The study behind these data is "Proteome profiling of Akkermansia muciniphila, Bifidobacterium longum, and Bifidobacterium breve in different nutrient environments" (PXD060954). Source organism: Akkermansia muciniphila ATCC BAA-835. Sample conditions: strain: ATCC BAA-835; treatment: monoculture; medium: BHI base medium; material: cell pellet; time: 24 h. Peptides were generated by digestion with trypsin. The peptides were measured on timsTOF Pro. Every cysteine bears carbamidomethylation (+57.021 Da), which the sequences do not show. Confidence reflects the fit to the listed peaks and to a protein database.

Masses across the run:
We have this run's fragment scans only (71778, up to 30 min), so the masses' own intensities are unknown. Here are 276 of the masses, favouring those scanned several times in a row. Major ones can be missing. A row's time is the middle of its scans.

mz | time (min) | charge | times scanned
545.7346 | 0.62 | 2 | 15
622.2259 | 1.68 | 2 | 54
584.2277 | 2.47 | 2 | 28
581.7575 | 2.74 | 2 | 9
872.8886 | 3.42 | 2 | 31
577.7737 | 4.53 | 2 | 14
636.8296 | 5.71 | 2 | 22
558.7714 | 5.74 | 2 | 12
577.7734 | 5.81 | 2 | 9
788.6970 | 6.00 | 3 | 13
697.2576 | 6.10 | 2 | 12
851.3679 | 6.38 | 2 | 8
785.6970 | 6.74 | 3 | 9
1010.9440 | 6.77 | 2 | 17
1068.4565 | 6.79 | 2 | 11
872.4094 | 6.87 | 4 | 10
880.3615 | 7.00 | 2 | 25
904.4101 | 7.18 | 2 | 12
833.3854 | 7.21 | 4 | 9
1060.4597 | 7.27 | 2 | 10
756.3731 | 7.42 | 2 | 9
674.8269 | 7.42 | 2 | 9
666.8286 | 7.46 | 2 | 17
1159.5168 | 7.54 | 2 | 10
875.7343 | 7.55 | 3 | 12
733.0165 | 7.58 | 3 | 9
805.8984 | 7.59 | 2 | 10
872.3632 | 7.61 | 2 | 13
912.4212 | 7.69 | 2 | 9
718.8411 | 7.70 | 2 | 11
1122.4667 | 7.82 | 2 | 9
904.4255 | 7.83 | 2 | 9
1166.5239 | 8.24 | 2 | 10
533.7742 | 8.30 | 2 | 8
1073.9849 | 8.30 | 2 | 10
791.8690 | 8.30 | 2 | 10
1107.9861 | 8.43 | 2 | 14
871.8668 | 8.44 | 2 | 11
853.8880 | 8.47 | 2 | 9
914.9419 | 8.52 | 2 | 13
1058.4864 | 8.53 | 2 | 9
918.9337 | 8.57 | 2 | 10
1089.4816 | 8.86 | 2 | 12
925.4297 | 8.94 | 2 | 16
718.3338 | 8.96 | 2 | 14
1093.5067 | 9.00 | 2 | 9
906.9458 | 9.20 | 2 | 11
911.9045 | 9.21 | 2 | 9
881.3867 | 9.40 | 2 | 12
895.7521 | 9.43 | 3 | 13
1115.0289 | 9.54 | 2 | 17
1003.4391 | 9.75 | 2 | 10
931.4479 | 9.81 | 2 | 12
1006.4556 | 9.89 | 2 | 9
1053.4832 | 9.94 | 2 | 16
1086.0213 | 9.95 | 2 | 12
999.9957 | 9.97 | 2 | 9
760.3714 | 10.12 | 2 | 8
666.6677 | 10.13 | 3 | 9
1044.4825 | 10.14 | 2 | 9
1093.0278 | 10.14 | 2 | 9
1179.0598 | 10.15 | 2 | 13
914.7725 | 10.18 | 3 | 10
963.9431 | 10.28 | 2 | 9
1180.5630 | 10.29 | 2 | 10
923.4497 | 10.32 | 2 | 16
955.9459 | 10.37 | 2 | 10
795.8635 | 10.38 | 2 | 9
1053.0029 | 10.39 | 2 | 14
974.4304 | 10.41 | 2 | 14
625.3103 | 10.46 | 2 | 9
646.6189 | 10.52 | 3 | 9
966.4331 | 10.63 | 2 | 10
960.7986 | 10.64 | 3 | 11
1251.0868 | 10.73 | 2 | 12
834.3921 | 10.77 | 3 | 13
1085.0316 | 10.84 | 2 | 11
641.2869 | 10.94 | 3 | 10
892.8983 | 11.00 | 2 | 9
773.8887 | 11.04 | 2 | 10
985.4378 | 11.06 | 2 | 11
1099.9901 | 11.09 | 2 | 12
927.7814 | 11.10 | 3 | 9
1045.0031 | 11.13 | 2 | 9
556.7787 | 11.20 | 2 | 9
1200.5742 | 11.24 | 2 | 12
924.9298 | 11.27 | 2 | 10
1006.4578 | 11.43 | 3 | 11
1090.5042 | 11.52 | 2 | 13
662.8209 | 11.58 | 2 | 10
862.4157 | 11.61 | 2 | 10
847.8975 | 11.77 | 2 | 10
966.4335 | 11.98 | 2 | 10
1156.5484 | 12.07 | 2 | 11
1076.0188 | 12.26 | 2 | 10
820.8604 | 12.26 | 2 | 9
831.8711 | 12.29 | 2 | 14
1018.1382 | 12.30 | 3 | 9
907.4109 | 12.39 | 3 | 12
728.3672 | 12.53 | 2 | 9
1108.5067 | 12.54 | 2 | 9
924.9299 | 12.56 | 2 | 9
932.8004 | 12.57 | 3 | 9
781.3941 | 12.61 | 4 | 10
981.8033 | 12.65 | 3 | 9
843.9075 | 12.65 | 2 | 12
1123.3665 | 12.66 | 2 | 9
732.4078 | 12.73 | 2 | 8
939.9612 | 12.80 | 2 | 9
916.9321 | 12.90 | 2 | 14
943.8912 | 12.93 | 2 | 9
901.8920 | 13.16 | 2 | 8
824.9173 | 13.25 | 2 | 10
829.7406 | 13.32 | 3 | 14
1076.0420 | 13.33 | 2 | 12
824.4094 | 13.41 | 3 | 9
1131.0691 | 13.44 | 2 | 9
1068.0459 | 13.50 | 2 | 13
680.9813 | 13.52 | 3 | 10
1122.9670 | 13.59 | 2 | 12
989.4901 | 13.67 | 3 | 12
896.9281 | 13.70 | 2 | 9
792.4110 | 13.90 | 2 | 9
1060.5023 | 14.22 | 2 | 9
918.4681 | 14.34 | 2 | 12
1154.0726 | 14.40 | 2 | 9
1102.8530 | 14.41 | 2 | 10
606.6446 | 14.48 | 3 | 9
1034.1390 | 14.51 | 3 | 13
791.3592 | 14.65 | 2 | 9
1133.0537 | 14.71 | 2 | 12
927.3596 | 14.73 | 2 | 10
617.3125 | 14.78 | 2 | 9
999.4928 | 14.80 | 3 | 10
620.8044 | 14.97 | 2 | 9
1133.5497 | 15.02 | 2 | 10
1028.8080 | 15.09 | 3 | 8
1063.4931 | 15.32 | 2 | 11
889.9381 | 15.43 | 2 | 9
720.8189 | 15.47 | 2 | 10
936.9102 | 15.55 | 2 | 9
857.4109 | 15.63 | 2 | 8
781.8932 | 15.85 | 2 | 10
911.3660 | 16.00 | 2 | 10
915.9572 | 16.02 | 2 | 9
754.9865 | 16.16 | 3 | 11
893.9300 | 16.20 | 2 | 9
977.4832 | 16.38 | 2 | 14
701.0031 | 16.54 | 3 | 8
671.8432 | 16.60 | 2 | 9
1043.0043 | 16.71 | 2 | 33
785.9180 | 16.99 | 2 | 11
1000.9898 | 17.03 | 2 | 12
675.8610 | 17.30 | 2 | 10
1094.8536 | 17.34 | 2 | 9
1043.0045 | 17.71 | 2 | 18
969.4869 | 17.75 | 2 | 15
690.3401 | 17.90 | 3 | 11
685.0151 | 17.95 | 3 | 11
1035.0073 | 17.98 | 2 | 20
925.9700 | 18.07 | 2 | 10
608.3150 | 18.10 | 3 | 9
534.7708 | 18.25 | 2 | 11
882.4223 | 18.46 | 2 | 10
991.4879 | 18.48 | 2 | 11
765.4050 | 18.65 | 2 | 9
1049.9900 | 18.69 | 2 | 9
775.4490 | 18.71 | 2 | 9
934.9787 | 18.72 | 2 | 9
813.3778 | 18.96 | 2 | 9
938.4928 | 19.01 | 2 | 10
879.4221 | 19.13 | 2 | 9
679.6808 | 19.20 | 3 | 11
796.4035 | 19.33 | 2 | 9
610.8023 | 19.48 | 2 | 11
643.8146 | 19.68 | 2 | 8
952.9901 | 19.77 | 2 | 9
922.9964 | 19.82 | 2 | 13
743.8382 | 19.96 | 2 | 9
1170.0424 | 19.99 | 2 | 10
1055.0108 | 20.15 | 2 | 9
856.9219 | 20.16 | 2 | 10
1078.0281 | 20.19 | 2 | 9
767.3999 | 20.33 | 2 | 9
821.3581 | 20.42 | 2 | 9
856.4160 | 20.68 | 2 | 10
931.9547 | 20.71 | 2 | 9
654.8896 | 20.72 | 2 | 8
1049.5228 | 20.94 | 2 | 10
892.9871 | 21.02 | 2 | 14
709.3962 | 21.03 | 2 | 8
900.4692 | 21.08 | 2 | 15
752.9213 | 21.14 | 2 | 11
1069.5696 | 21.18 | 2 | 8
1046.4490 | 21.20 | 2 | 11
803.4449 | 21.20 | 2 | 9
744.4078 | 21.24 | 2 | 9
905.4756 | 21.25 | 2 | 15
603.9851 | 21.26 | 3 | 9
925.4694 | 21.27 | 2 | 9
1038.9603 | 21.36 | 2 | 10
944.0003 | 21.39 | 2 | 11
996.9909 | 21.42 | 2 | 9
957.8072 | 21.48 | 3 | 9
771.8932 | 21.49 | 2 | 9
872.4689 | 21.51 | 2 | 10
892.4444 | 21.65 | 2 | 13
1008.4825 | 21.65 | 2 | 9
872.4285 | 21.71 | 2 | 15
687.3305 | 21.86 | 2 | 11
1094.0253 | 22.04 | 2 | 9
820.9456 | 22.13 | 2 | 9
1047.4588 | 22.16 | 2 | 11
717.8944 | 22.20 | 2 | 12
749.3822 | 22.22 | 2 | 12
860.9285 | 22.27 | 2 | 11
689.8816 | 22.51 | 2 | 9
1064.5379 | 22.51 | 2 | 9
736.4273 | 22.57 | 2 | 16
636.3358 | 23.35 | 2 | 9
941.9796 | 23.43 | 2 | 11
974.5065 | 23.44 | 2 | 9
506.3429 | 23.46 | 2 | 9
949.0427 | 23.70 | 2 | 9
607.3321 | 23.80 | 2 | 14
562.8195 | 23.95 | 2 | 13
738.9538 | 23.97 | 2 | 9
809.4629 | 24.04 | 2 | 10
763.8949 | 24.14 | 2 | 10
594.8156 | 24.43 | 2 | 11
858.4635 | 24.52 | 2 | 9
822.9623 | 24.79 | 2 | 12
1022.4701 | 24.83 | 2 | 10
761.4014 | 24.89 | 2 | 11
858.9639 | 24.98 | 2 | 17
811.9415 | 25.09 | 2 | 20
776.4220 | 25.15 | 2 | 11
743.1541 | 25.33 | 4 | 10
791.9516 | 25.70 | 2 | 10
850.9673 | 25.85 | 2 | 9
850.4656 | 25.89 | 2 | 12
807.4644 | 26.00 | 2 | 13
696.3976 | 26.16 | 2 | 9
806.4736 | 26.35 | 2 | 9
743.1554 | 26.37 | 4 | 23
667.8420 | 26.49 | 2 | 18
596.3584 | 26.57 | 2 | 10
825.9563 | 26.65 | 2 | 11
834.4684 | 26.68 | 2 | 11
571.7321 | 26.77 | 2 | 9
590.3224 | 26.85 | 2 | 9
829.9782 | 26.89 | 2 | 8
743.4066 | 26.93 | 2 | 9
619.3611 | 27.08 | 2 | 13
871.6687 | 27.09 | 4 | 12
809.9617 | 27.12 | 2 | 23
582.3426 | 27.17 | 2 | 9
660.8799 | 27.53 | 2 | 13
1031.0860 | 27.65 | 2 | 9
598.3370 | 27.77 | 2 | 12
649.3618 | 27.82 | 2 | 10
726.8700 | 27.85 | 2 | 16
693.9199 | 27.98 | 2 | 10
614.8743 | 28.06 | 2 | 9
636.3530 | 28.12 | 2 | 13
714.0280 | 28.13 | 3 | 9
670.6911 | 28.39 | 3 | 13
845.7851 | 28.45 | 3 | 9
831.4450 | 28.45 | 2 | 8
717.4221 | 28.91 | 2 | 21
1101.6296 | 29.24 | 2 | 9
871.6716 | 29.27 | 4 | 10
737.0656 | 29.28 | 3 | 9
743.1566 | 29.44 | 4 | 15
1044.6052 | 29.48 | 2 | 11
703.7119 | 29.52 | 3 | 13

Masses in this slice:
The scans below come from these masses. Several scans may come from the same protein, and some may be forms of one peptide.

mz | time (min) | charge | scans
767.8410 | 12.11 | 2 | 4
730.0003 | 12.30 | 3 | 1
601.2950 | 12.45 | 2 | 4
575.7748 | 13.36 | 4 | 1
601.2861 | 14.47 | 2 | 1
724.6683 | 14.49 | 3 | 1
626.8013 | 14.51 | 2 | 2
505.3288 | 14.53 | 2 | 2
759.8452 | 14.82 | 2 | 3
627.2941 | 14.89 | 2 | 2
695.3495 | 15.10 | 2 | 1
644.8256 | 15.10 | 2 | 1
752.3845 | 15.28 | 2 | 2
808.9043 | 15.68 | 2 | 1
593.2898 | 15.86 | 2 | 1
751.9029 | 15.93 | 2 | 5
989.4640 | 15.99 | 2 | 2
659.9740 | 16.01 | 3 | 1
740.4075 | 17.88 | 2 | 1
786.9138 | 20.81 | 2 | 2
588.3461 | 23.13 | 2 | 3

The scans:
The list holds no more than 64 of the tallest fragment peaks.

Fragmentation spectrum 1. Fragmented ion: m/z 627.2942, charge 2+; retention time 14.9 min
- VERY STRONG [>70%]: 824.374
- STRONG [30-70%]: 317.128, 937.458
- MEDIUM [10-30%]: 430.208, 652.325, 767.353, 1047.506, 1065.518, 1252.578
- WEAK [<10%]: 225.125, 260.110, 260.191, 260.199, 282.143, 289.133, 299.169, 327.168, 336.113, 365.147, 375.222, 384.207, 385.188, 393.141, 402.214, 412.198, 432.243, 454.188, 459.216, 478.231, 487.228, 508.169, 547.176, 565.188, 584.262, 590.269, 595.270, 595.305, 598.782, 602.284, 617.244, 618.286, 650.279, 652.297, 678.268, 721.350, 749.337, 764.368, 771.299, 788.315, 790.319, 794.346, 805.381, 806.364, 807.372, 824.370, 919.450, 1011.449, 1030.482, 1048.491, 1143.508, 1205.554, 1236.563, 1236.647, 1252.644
Marked peaks:
  260.199 y2 +LK
  375.222 y3 +D
  432.243 y4 +G
  595.305 y5 +Y
  652.325 y6 +G
  767.353 y7 +N[Deamidated]
  824.374 y8 +G
  937.458 y9 +L
  1065.518 y10 +Q
  598.782 y11++ +M
  317.128 b3 +GMQ
  430.208 b4 +L
  487.228 b5 +G
  749.337 y7-H2O
  806.364 y8-H2O
  919.450 y9-H2O
  1047.506 y10-H2O
  1048.491 y10-NH3
  590.269 y11-NH3++
  412.198 b4-H2O
  289.133 a3
  402.214 a4
  618.286 p-H2O++
  299.169 int QLG
  393.141 int GN[Deamidated]GY
  807.372 y8-H2O M+1
Top hit: GMQLGN[Deamidated]GYGDLK
How sure: very strong

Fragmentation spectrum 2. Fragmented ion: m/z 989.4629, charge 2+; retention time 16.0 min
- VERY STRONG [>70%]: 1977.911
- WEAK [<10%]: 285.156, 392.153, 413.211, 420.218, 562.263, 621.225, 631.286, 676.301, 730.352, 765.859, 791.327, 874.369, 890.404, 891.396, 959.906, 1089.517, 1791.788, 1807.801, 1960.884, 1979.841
Marked peaks:
  413.211 y3 +EHK
  631.286 y5 +SM
  730.352 y6 +V
  765.859 y13++
  1807.801 y15 +NY
  285.156 b3 +AVN
  562.263 b5 +YN
  676.301 b6 +N
  791.327 b7 +D
  890.404 b8 +V
  1977.911 p
Top hit: AVNYNNDVCVVVSMEHK
How sure: very strong

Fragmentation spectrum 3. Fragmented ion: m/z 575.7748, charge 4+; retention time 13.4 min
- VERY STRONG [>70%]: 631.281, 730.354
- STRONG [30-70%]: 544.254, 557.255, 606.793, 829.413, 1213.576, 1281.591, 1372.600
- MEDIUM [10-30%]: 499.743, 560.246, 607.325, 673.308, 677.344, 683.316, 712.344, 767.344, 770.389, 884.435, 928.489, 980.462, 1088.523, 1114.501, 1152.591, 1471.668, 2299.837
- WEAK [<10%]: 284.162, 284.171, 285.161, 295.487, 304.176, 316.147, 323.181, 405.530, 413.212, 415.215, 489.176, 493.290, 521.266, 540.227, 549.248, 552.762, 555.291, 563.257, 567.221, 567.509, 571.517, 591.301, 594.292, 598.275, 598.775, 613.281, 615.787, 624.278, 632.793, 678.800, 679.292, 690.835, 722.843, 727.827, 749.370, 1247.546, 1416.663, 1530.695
Compared with scan 2, this peptide measures about 322.16 Da heavier. Recurring here: that scan's y3, y5 and y6. Shifted by that mass: that scan's b3 to 607.325 (b6 here), b5 to 884.435 (b8 here).
Marked peaks:
  284.171 y2 +HK
  413.212 y3 +E
  544.254 y4 +M
  631.281 y5 +S
  316.147 y5++
  730.354 y6 +V
  829.413 y7 +V
  415.215 y7++
  928.489 y8 +V
  1088.523 y9 +C
  594.292 y10++ +V
  1416.663 y12 +ND
  1530.695 y13 +N
  323.181 b3 +KGH
  493.290 b5 +AV
  607.325 b6 +N
  770.389 b7 +Y
  884.435 b8 +N
  295.487 b8+++
  499.743 b9++ +N
  557.255 b10++ +D
  606.793 b11++ +V
  1372.600 b12 +C
  1471.668 b13 +V
  613.281 y5-H2O
  712.344 y6-H2O
  980.462 b9-H2O
  598.275 b11-NH3++
  727.827 b13-NH3++
  571.517 p-NH3++++
  489.176 int NDVC
  598.775 b11-NH3++ M+1
Top hit: KGHAVNYNNDVCVVVSMEHK
How sure: very strong

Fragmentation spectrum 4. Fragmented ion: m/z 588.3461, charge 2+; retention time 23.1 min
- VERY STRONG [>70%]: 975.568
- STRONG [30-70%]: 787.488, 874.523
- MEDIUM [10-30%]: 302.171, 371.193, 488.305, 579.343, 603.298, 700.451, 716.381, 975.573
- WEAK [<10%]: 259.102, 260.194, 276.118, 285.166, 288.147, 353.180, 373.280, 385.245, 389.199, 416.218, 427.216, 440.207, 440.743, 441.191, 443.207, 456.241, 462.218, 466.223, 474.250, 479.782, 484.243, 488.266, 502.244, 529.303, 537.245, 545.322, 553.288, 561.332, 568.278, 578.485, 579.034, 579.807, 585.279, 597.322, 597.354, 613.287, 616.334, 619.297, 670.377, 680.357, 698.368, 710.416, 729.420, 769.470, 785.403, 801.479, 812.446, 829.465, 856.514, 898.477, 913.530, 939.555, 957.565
Marked peaks:
  260.194 y2 +LK
  373.280 y3 +I
  488.305 y4 +D
  700.451 y6 +IV
  787.488 y7 +S
  874.523 y8 +S
  975.573 y9 +T
  302.171 b3 +SIT
  389.199 b4 +S
  769.470 y7-H2O
  385.245 y7-H2O++
  856.514 y8-H2O
  957.565 y9-H2O
  479.782 y9-NH3++
  371.193 b4-H2O
  670.377 b7-H2O
  785.403 b8-H2O
  898.477 b9-H2O
  579.343 p-H2O++
  276.118 int TSS
Top hit: SITSSIVDILK
How sure: very strong

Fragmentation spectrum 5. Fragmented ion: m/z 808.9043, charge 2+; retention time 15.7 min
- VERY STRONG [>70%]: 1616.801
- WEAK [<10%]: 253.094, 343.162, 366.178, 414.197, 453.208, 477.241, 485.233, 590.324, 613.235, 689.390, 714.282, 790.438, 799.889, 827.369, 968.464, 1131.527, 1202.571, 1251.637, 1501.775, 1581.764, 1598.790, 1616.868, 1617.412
Marked peaks:
  477.241 y4
  590.324 y5 +I
  689.390 y6 +V
  790.438 y7 +T
  1251.637 y11
  1501.775 y13 +HL
  253.094 b2 +DH
  366.178 b3 +L
  453.208 b4 +S
  613.235 b5 +C
  714.282 b6 +T
  827.369 b7 +L
  414.197 b7++
  799.889 p-H2O++
  1616.801 p
Top hit: DHLSCTLTVISNTR
How sure: very strong
Likely interfering peptide: EAAAAAYNTFSSAVDK (2+), giving b4 343.162, b6 485.233, y9 968.464, y10 1131.527, y11 1202.571

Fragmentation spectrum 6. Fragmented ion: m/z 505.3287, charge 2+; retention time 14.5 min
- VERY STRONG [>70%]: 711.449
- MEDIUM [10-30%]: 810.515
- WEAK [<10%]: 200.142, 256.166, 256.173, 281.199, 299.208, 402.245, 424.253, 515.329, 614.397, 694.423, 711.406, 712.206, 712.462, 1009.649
Marked peaks:
  402.245 y3 +NLR
  515.329 y4 +I
  614.397 y5 +V
  711.449 y6 +P
  810.515 y7 +V
  200.142 b2 +AK
  299.208 b3 +V
  694.423 y6-NH3
  281.199 b3-H2O
  1009.649 p
  424.253 int PVIN
Top hit: AKVPVINLR
How sure: very strong

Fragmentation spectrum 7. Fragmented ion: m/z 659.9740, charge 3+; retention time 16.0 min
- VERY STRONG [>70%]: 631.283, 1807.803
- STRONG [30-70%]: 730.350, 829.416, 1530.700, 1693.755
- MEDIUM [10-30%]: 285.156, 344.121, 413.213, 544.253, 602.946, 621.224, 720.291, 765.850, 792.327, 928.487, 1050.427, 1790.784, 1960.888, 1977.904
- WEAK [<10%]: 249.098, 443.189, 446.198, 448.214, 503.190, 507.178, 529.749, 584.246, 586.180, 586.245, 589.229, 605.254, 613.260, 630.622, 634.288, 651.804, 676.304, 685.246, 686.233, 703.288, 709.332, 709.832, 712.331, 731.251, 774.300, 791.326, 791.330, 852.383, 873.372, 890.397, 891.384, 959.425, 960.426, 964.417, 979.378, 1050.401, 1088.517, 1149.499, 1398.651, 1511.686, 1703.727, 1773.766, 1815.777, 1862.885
Same neutral mass as scan 2, at another charge and at about the same time. Shared peaks include scan 2's b6, b7, b8, y3, y5, y6, y13++ and y15.
Marked peaks:
  413.213 y3 +EHK
  544.253 y4 +M
  631.283 y5 +S
  730.350 y6 +V
  829.416 y7 +V
  928.487 y8 +V
  1088.517 y9 +C
  651.804 y11++ +DV
  1530.700 y13 +NN
  765.850 y13++
  1693.755 y14 +Y
  1807.803 y15 +N
  285.156 b3 +AVN
  448.214 b4 +Y
  676.304 b6 +NN
  791.330 b7 +D
  890.397 b8 +V
  1050.427 b9 +C
  1149.499 b10 +V
  1398.651 y12-H2O
  1790.784 y15-NH3
  774.300 b7-NH3
  873.372 b8-NH3
  1977.904 p
  344.121 int NND
  443.189 int NNDV
  507.178 int YNND
Top hit: AVNYNNDVCVVVSMEHK
How sure: very strong

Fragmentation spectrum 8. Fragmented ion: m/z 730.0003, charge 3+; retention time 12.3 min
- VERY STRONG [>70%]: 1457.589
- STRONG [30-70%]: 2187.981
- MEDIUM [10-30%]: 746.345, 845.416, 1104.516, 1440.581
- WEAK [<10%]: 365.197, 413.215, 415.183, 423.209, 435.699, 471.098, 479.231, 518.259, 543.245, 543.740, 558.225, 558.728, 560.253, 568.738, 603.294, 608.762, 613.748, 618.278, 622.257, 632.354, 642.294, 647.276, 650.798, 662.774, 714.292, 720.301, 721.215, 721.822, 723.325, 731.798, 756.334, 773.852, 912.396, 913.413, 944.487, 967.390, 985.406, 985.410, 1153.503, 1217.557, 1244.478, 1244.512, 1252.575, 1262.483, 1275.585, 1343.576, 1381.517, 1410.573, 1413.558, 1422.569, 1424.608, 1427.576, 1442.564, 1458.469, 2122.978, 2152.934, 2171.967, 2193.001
Marked peaks:
  413.215 y3 +EHK
  560.253 y4 +M[Oxidation]
  647.276 y5 +S
  746.345 y6 +V
  845.416 y7 +V
  423.209 y7++
  944.487 y8 +V
  1104.516 y9 +C
  773.852 y13++
  912.396 y15++ +NY
  365.197 b4
  479.231 b5 +N
  642.294 b6 +Y
  756.334 b7 +N
  435.699 b8++ +N
  985.410 b9 +D
  1244.512 b11 +VC
  1343.576 b12 +V
  721.822 b13++ +V
  650.798 y11-H2O++
  967.390 b9-H2O
  613.748 b11-H2O++
  2187.981 p
Top hit: GHAVNYNNDVCVVVSM[Oxidation]EHK
How sure: very strong

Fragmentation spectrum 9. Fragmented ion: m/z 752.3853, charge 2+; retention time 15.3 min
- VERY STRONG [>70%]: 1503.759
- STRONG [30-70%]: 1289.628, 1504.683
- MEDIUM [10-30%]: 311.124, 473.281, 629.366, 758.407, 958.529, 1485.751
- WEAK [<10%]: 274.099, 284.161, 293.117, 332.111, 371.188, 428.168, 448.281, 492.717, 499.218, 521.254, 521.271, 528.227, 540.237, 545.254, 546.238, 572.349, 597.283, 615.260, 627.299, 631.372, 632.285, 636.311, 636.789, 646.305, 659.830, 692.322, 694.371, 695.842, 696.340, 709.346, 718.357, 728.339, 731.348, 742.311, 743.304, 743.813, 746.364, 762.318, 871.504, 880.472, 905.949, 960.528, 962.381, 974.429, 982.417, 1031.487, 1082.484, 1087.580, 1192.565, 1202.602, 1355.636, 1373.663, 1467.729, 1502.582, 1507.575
Marked peaks:
  473.281 y4
  572.349 y5 +V
  629.366 y6 +G
  758.407 y7 +E
  871.504 y8 +L
  958.529 y9 +S
  1087.580 y10 +E
  1202.602 y11 +N[Deamidated]
  1289.628 y12 +S
  695.842 y13++ +T
  546.238 b5
  746.364 b7 +SL
  1031.487 b10 +EGV
  636.311 y12-H2O++
  1373.663 y13-NH3
  284.161 b3-H2O
  528.227 b5-H2O
  615.260 b6-H2O
  728.339 b7-H2O
  718.357 a7
  1503.759 p
  332.111 int SN[Deamidated]E
  696.340 y13++ M+1
Top hit: LTSN[Deamidated]ESLEGVNLAR
How sure: very strong

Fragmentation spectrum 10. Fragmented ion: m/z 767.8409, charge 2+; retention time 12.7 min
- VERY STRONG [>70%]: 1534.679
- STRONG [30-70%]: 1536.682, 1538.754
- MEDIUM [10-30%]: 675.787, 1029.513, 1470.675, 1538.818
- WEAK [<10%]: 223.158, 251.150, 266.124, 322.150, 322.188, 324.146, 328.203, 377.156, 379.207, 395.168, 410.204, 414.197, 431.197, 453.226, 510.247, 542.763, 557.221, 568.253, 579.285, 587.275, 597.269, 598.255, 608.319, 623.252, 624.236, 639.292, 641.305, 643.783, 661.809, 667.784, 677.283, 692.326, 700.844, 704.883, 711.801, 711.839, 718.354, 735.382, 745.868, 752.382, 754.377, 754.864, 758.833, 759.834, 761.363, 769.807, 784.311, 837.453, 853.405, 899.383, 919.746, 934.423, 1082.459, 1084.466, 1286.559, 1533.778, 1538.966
Marked peaks:
  322.150 y2 +M[Oxidation]R
  1082.459 y9
  675.787 y11++ +HM
  322.188 b3 +IAH
  453.226 b4 +M
  510.247 b5 +G
  639.292 b6 +E
  752.382 b7 +L
  1286.559 y11-CH4SO
  643.783 y11-CH4SO++
  598.255 b11-H2O++
  758.833 p-H2O++
  1534.679 p
Top hit: IAHMGELTMNDM[Oxidation]R
How sure: moderate
Close rivals: IAHMGELTM[Oxidation]NDMR (very weak)
The doubt is over which residue is modified.

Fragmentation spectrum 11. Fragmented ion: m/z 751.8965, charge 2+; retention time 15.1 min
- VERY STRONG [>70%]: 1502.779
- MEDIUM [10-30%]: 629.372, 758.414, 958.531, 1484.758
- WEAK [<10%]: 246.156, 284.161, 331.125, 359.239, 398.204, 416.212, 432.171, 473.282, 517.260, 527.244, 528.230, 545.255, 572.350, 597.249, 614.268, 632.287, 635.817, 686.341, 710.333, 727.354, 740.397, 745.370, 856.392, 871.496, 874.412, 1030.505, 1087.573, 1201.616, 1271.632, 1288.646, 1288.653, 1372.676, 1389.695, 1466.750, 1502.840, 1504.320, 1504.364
Against scan 9, the neutral mass is about 0.98 Da lighter. Shared peaks include scan 9's y4, y5, y6, y7, y8, y9 and y10. Shifted by that mass: scan 9's b5 to 545.255, b7 to 745.370, b10 to 1030.505, y11 to 1201.616, y12 to 1288.646.
Marked peaks:
  246.156 y2 +AR
  359.239 y3 +L
  473.282 y4 +N
  572.350 y5 +V
  629.372 y6 +G
  758.414 y7 +E
  871.496 y8 +L
  958.531 y9 +S
  1087.573 y10 +E
  1201.616 y11 +N
  1288.646 y12 +S
  1389.695 y13 +T
  416.212 b4
  545.255 b5 +E
  632.287 b6 +S
  745.370 b7 +L
  874.412 b8 +E
  1030.505 b10 +GV
  740.397 y7-H2O
  635.817 y12-H2O++
  1372.676 y13-NH3
  686.341 y13-H2O++
  284.161 b3-H2O
  398.204 b4-H2O
  527.244 b5-H2O
  528.230 b5-NH3
  727.354 b7-H2O
  517.260 a5
  1502.779 p
  331.125 int SNE
  432.171 int TSNE
Top hit: LTSNESLEGVNLAR
How sure: strong

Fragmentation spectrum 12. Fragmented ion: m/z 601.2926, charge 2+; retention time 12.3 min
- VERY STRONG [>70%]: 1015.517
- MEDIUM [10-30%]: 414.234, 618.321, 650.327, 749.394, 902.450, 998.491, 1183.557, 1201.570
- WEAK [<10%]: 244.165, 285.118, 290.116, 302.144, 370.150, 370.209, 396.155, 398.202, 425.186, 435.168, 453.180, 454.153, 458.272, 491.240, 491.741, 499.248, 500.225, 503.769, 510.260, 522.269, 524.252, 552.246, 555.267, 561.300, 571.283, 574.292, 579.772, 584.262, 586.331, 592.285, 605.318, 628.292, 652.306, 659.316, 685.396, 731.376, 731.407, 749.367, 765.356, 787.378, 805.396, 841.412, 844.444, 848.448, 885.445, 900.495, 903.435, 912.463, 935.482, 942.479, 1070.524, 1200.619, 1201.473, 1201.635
Marked peaks:
  522.269 y4
  650.327 y5 +Q
  749.394 y6 +V
  912.463 y7 +Y
  1070.524 y9 +AS
  290.116 b3 +MAS
  453.180 b4 +Y
  552.246 b5 +V
  458.272 y4-CH4SO
  586.331 y5-CH4SO
  685.396 y6-CH4SO
  491.240 y8-H2O++
  435.168 b4-H2O
  425.186 a4
  524.252 a5
  592.285 p-H2O++
  1201.570 p
  491.741 y8-H2O++ M+1
Top hit: MASYVQM[Oxidation]SIR
How sure: strong

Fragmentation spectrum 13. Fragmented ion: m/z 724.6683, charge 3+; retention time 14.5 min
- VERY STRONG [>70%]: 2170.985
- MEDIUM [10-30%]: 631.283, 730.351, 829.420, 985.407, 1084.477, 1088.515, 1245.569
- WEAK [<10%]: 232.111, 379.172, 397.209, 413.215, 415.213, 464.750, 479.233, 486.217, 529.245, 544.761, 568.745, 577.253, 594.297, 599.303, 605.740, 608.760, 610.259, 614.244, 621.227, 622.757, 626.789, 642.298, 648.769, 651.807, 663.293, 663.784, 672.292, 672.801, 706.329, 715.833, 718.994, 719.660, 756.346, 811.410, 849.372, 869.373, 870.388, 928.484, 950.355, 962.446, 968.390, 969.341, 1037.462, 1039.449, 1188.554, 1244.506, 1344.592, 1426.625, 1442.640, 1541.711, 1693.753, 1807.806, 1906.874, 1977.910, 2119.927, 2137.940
Relative to scan 8, the neutral mass is about 16.00 Da lighter. Recurring here: that scan's b5, b6, b7, b9, b11 and y3. Moved by the same mass, divided by the ion's charge: scan 8's y5 to 631.283, y6 to 730.351, y7 to 829.420, y7++ to 415.213, y8 to 928.484.
Marked peaks:
  413.215 y3 +EHK
  631.283 y5 +SM
  730.351 y6 +V
  829.420 y7 +V
  415.213 y7++
  928.484 y8 +V
  464.750 y8++
  1088.515 y9 +C
  544.761 y9++
  594.297 y10++ +V
  651.807 y11++ +D
  1693.753 y14 +YNN
  1807.806 y15 +N
  1906.874 y16 +V
  1977.910 y17 +A
  479.233 b5
  642.298 b6 +Y
  756.346 b7 +N
  870.388 b8 +N
  985.407 b9 +D
  1084.477 b10 +V
  1244.506 b11 +C
  622.757 b11++
  672.292 b12++ +V
  1442.640 b13 +V
  1541.711 b14 +V
  811.410 y7-H2O
  968.390 b9-NH3
  614.244 b11-NH3++
  663.293 b12-H2O++
  663.784 b12-NH3++
  718.994 p-NH3+++
Top hit: GHAVNYNNDVCVVVSMEHK
How sure: very strong
Likely interfering peptide: TTGPEIWNDTEGK (2+), giving b5 486.217, b6 599.303, y7 849.372, y10 1188.554, y11 1245.569

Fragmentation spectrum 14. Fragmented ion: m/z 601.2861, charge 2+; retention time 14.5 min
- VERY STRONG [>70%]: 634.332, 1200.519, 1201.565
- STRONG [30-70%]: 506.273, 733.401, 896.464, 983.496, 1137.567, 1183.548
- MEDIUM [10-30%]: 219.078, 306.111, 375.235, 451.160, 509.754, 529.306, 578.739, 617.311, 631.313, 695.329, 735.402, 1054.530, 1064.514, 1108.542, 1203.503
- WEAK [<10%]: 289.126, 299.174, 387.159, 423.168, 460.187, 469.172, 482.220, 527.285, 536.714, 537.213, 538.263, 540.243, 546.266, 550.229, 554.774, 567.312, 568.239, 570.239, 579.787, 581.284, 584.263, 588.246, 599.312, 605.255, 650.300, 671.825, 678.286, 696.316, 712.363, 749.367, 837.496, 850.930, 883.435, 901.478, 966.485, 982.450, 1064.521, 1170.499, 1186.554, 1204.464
Marked peaks:
  375.235 y3 +SIR
  506.273 y4 +M
  634.332 y5 +Q
  733.401 y6 +V
  896.464 y7 +Y
  983.496 y8 +S
  1054.530 y9 +A
  219.078 b2 +M[Oxidation]A
  306.111 b3 +S
  469.172 b4 +Y
  568.239 b5 +V
  617.311 y5-NH3
  451.160 b4-H2O
  550.229 b5-H2O
  678.286 b6-H2O
  540.243 a5
  1201.565 p
Top hit: M[Oxidation]ASYVQMSIR
How sure: very strong

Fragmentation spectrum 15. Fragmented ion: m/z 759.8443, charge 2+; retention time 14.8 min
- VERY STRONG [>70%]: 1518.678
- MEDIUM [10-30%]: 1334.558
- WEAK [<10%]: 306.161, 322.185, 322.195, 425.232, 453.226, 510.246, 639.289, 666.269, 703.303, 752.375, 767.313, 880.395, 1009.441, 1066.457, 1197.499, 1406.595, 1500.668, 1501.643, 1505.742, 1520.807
Marked peaks:
  306.161 y2 +MR
  666.269 y5 +MND
  767.313 y6 +T
  880.395 y7 +L
  1009.441 y8 +E
  1066.457 y9 +G
  1197.499 y10 +M
  1334.558 y11 +H
  703.303 y12++ +A
  322.185 b3 +IAH
  453.226 b4 +M
  510.246 b5 +G
  639.289 b6 +E
  752.375 b7 +L
  425.232 a4
  1518.678 p
Top hit: IAHMGELTMNDMR
How sure: very strong

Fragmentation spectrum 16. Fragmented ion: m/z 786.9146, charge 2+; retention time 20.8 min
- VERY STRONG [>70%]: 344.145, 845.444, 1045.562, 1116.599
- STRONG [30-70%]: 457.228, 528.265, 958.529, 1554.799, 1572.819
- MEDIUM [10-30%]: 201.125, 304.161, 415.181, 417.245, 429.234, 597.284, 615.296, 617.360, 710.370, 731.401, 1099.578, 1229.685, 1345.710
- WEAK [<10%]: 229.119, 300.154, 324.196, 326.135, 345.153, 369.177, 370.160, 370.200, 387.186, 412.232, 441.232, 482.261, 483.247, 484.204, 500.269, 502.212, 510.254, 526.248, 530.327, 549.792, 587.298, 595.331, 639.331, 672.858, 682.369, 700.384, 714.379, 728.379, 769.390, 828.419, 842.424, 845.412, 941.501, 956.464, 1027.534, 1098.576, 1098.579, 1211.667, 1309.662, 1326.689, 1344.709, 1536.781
Marked peaks:
  304.161 y2 +ER
  417.245 y3 +I
  530.327 y4 +L
  617.360 y5 +S
  731.401 y6 +N
  845.444 y7 +N
  958.529 y8 +L
  1045.562 y9 +S
  1116.599 y10 +A
  1229.685 y11 +I
  1344.709 y12 +D
  672.858 y12++
  229.119 b2 +DI
  344.145 b3 +D
  457.228 b4 +I
  528.265 b5 +A
  615.296 b6 +S
  728.379 b7 +L
  842.424 b8 +N
  956.464 b9 +N
  714.379 y6-NH3
  828.419 y7-NH3
  941.501 y8-NH3
  1098.579 y10-H2O
  1099.578 y10-NH3
  549.792 y10-H2O++
  1211.667 y11-H2O
  1326.689 y12-H2O
  326.135 b3-H2O
  510.254 b5-H2O
  597.284 b6-H2O
  710.370 b7-H2O
  201.125 a2
  429.234 a4
  500.269 a5
  587.298 a6
  700.384 a7
  1572.819 p
  300.154 int DIA
  387.186 int DIAS
Top hit: DIDIASLNNSLIER
How sure: very strong

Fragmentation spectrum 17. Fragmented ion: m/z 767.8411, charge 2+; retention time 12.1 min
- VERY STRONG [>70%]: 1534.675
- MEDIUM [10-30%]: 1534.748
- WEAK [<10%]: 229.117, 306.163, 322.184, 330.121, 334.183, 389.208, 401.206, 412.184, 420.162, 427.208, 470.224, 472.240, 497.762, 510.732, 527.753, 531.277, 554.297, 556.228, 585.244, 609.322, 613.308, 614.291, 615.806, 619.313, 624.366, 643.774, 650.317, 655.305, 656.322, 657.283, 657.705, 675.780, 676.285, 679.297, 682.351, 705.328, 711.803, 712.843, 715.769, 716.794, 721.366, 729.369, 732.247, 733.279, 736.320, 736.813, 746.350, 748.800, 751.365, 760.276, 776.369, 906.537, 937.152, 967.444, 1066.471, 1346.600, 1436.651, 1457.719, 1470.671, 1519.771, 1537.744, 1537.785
Compared with scan 15, this peptide measures about 15.99 Da heavier. The peaks in common include that scan's b3, y2 and y9.
Marked peaks:
  306.163 y2 +MR
  1066.471 y9
  675.780 y11++ +HM[Oxidation]
  322.184 b3 +IAH
  1534.675 p
Top hit: IAHM[Oxidation]GELTMNDMR
How sure: strong

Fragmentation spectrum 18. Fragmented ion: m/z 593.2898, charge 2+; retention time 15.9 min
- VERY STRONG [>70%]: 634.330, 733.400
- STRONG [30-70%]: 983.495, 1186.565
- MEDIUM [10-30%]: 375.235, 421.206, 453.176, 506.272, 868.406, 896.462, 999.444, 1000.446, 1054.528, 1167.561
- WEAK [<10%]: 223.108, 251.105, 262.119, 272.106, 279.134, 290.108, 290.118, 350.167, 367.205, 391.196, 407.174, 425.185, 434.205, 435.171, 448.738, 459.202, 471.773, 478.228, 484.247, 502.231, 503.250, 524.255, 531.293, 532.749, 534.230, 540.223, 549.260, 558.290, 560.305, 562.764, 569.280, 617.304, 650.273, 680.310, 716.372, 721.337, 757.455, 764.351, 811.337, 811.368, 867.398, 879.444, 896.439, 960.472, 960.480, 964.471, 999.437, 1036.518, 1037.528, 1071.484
Relative to scan 14, this peptide measures about 15.99 Da lighter. Shared peaks include that scan's y3, y4, y5, y6, y7, y8 and y9. Shifted by that mass: scan 14's b3 to 290.118, b4 to 453.176.
Marked peaks:
  375.235 y3 +SIR
  506.272 y4 +M
  634.330 y5 +Q
  733.400 y6 +V
  367.205 y6++
  896.462 y7 +Y
  448.738 y7++
  983.495 y8 +S
  1054.528 y9 +A
  290.118 b3 +MAS
  453.176 b4 +Y
  680.310 b6 +VQ
  811.337 b7 +M
  617.304 y5-NH3
  716.372 y6-NH3
  879.444 y7-NH3
  1036.518 y9-H2O
  1037.528 y9-NH3
  272.106 b3-H2O
  435.171 b4-H2O
  534.230 b5-H2O
  262.119 a3
  425.185 a4
  391.196 int YVQ
  421.206 int ASYV
  478.228 int SYVQ
Top hit: MASYVQMSIR
How sure: very strong

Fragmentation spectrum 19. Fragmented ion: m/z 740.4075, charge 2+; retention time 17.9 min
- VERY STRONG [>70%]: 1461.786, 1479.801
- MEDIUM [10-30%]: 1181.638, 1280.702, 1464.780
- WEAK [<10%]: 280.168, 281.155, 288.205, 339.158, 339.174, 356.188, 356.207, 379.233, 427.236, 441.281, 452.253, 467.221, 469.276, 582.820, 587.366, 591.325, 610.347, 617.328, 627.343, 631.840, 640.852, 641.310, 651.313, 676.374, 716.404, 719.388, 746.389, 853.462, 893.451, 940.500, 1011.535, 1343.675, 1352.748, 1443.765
Marked peaks:
  288.205 y2 +LR
  587.366 y4 +WI
  716.404 y5 +E
  853.462 y6 +H
  427.236 y6++
  940.500 y7 +S
  1011.535 y8 +A
  1181.638 y10 +GL
  591.325 y10++
  1280.702 y11 +V
  640.852 y11++
  676.374 y12++ +A
  356.188 b4
  469.276 b5 +L
  627.343 b7 +AS
  893.451 b9 +HE
  582.820 y10-NH3++
  452.253 b5-NH3
  746.389 b8-H2O
  441.281 a5
  1479.801 p
Top hit: QAVGLASHEWILR
How sure: very strong

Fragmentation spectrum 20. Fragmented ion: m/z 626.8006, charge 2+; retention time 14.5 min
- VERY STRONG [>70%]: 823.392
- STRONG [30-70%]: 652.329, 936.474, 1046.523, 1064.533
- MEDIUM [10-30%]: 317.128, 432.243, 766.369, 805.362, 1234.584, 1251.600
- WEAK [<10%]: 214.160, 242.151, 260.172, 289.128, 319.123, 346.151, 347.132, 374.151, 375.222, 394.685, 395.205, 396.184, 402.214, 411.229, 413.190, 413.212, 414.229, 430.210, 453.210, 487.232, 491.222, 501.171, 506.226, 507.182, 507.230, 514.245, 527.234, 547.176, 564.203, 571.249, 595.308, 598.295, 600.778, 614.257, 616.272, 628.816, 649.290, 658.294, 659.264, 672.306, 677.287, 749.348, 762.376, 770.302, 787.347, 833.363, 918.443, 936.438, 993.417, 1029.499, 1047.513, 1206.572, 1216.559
Relative to scan 1, this peptide measures about 0.99 Da lighter. Shared peaks include that scan's b3, b4, b5, y3, y4, y5 and y6. Shifted by that mass, divided by the ion's charge: scan 1's y7 to 766.369, y8 to 823.392, y9 to 936.474, y10 to 1064.533, y11++ to 598.295.
Marked peaks:
  375.222 y3 +DLK
  432.243 y4 +G
  595.308 y5 +Y
  652.329 y6 +G
  766.369 y7 +N
  823.392 y8 +G
  936.474 y9 +L
  1064.533 y10 +Q
  598.295 y11++ +M
  317.128 b3 +GMQ
  430.210 b4 +L
  487.232 b5 +G
  658.294 b7 +NG
  414.229 y4-H2O
  749.348 y7-NH3
  1046.523 y10-H2O
  1047.513 y10-NH3
  402.214 a4
  242.151 int QL
  413.212 int QLGN
Top hit: GMQLGNGYGDLK
How sure: very strong

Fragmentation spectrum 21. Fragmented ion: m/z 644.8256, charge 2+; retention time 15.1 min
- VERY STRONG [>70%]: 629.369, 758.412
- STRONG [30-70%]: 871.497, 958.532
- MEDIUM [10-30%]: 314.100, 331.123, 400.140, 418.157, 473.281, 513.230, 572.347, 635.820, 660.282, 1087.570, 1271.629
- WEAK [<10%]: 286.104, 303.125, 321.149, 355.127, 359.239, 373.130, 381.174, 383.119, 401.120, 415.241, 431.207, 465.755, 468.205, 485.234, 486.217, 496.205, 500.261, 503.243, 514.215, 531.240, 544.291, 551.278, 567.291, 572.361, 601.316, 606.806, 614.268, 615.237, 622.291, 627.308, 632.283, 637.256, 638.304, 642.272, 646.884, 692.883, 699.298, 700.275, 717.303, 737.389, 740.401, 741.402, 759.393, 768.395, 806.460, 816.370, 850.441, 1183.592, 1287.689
Relative to scan 11, the neutral mass is about 214.14 Da lighter. The peaks in common include scan 11's y3, y4, y5, y6, y7, y8, y9 and y10. Moved by the same mass: scan 11's b7 to 531.240 (b5 here), b8 to 660.282 (b6 here), b10 to 816.370 (b8 here).
Marked peaks:
  359.239 y3 +LAR
  473.281 y4 +N
  572.347 y5 +V
  629.369 y6 +G
  758.412 y7 +E
  871.497 y8 +L
  958.532 y9 +S
  1087.570 y10 +E
  544.291 y10++
  601.316 y11++ +N
  331.123 b3 +SNE
  418.157 b4 +S
  531.240 b5 +L
  660.282 b6 +E
  717.303 b7 +G
  816.370 b8 +V
  740.401 y7-H2O
  1183.592 y11-H2O
  314.100 b3-NH3
  400.140 b4-H2O
  513.230 b5-H2O
  514.215 b5-NH3
  642.272 b6-H2O
  699.298 b7-H2O
  700.275 b7-NH3
  303.125 a3
  503.243 a5
  632.283 a6
  635.820 p-H2O++
Top hit: SNESLEGVNLAR
How sure: very strong

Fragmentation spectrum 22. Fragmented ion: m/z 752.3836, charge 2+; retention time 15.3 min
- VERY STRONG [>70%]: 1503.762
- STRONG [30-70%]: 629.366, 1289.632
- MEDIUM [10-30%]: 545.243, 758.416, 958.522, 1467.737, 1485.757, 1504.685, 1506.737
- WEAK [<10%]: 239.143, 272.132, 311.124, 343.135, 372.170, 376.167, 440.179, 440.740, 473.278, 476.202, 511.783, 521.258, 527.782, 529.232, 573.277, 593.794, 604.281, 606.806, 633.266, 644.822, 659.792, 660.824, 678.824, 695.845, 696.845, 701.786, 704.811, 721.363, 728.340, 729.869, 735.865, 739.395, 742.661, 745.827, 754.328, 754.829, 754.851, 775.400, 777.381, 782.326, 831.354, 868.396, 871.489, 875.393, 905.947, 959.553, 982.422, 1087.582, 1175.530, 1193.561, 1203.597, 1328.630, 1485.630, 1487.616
The same precursor as scan 9 and at about the same time. The peaks in common include that scan's y4, y6, y7, y8, y9, y10, y12 and y13++.
Marked peaks:
  473.278 y4
  629.366 y6 +GV
  758.416 y7 +E
  871.489 y8 +L
  958.522 y9 +S
  1087.582 y10 +E
  1289.632 y12 +SN[Deamidated]
  695.845 y13++ +T
  633.266 b6
  875.393 b8 +LE
  728.340 b7-H2O
  1503.762 p
Top hit: LTSN[Deamidated]ESLEGVNLAR
How sure: strong

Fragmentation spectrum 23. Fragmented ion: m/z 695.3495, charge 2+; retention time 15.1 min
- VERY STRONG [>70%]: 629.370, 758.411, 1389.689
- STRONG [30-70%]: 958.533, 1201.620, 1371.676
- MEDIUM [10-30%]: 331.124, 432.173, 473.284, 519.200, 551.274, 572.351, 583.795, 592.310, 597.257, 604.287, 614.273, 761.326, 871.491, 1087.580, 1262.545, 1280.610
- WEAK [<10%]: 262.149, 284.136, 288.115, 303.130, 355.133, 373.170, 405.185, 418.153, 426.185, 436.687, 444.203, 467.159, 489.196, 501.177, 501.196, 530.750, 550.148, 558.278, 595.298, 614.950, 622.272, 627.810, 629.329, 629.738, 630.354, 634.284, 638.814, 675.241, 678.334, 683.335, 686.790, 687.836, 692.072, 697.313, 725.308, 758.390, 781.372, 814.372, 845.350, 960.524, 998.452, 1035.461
Against scan 21, the neutral mass is about 101.05 Da heavier. The peaks in common include scan 21's y4, y5, y6, y7, y8, y9 and y10. Shifted by that mass: scan 21's b3 to 432.173 (b4 here), b4 to 519.200 (b5 here), b6 to 761.326 (b7 here).
Marked peaks:
  473.284 y4
  572.351 y5 +V
  629.370 y6 +G
  758.411 y7 +E
  871.491 y8 +L
  958.533 y9 +S
  1087.580 y10 +E
  1201.620 y11 +N
  303.130 b3 +TSN
  432.173 b4 +E
  519.200 b5 +S
  761.326 b7 +LE
  592.310 y11-H2O++
  501.196 b5-H2O
  614.273 b6-H2O
  1389.689 p
  331.124 int SNE
  418.153 int SNES
Top hit: TSNESLEGVNLAR
How sure: very strong

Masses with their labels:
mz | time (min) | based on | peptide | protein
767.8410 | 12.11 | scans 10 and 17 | IAHM[Oxidation]GELTMNDMR | Alanine--glyoxylate transaminase (B2UQ05)
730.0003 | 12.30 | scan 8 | GHAVNYNNDVCVVVSM[Oxidation]EHK | efp
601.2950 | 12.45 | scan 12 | MASYVQM[Oxidation]SIR | efp
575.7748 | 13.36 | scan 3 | KGHAVNYNNDVCVVVSMEHK | efp
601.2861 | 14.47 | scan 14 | M[Oxidation]ASYVQMSIR | efp
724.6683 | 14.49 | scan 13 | GHAVNYNNDVCVVVSMEHK | efp
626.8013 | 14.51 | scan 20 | GMQLGNGYGDLK | Alanine--glyoxylate transaminase (B2UQ05)
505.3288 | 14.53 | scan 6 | AKVPVINLR | efp
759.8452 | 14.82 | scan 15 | IAHMGELTMNDMR | Alanine--glyoxylate transaminase (B2UQ05)
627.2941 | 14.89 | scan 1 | GMQLGN[Deamidated]GYGDLK | Alanine--glyoxylate transaminase (B2UQ05)
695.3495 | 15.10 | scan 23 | TSNESLEGVNLAR | efp
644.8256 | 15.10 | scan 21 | SNESLEGVNLAR | efp
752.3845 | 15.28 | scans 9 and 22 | LTSN[Deamidated]ESLEGVNLAR | efp
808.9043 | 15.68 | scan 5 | DHLSCTLTVISNTR | Alanine--glyoxylate transaminase (B2UQ05)
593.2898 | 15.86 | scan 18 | MASYVQMSIR | efp
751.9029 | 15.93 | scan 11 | LTSNESLEGVNLAR | efp
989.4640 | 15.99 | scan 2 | AVNYNNDVCVVVSMEHK | efp
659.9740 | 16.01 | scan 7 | AVNYNNDVCVVVSMEHK | efp
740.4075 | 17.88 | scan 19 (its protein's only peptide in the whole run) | QAVGLASHEWILR | Glycosyl transferase family 2 (B2UPJ2) (rests on one peptide)
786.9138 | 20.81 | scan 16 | DIDIASLNNSLIER | Alanine--glyoxylate transaminase (B2UQ05)
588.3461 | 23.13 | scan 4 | SITSSIVDILK | Alanine--glyoxylate transaminase (B2UQ05)

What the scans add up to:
- Scans 1, 4, 5, 10, 15, 16, 17 and 20: 5 peptides of Alanine--glyoxylate transaminase (Amuc_0703, B2UQ05). These scans cover residues 287-326 and 332-355 of its 357 residues.
- Scans 2, 3, 6, 7, 8, 9, 11, 12, 13, 14, 18, 21, 22 and 23: 8 peptides of Elongation factor P (efp, B2UQH2). These scans cover residues 2-30, 35-44 and 56-69 of its 188 residues.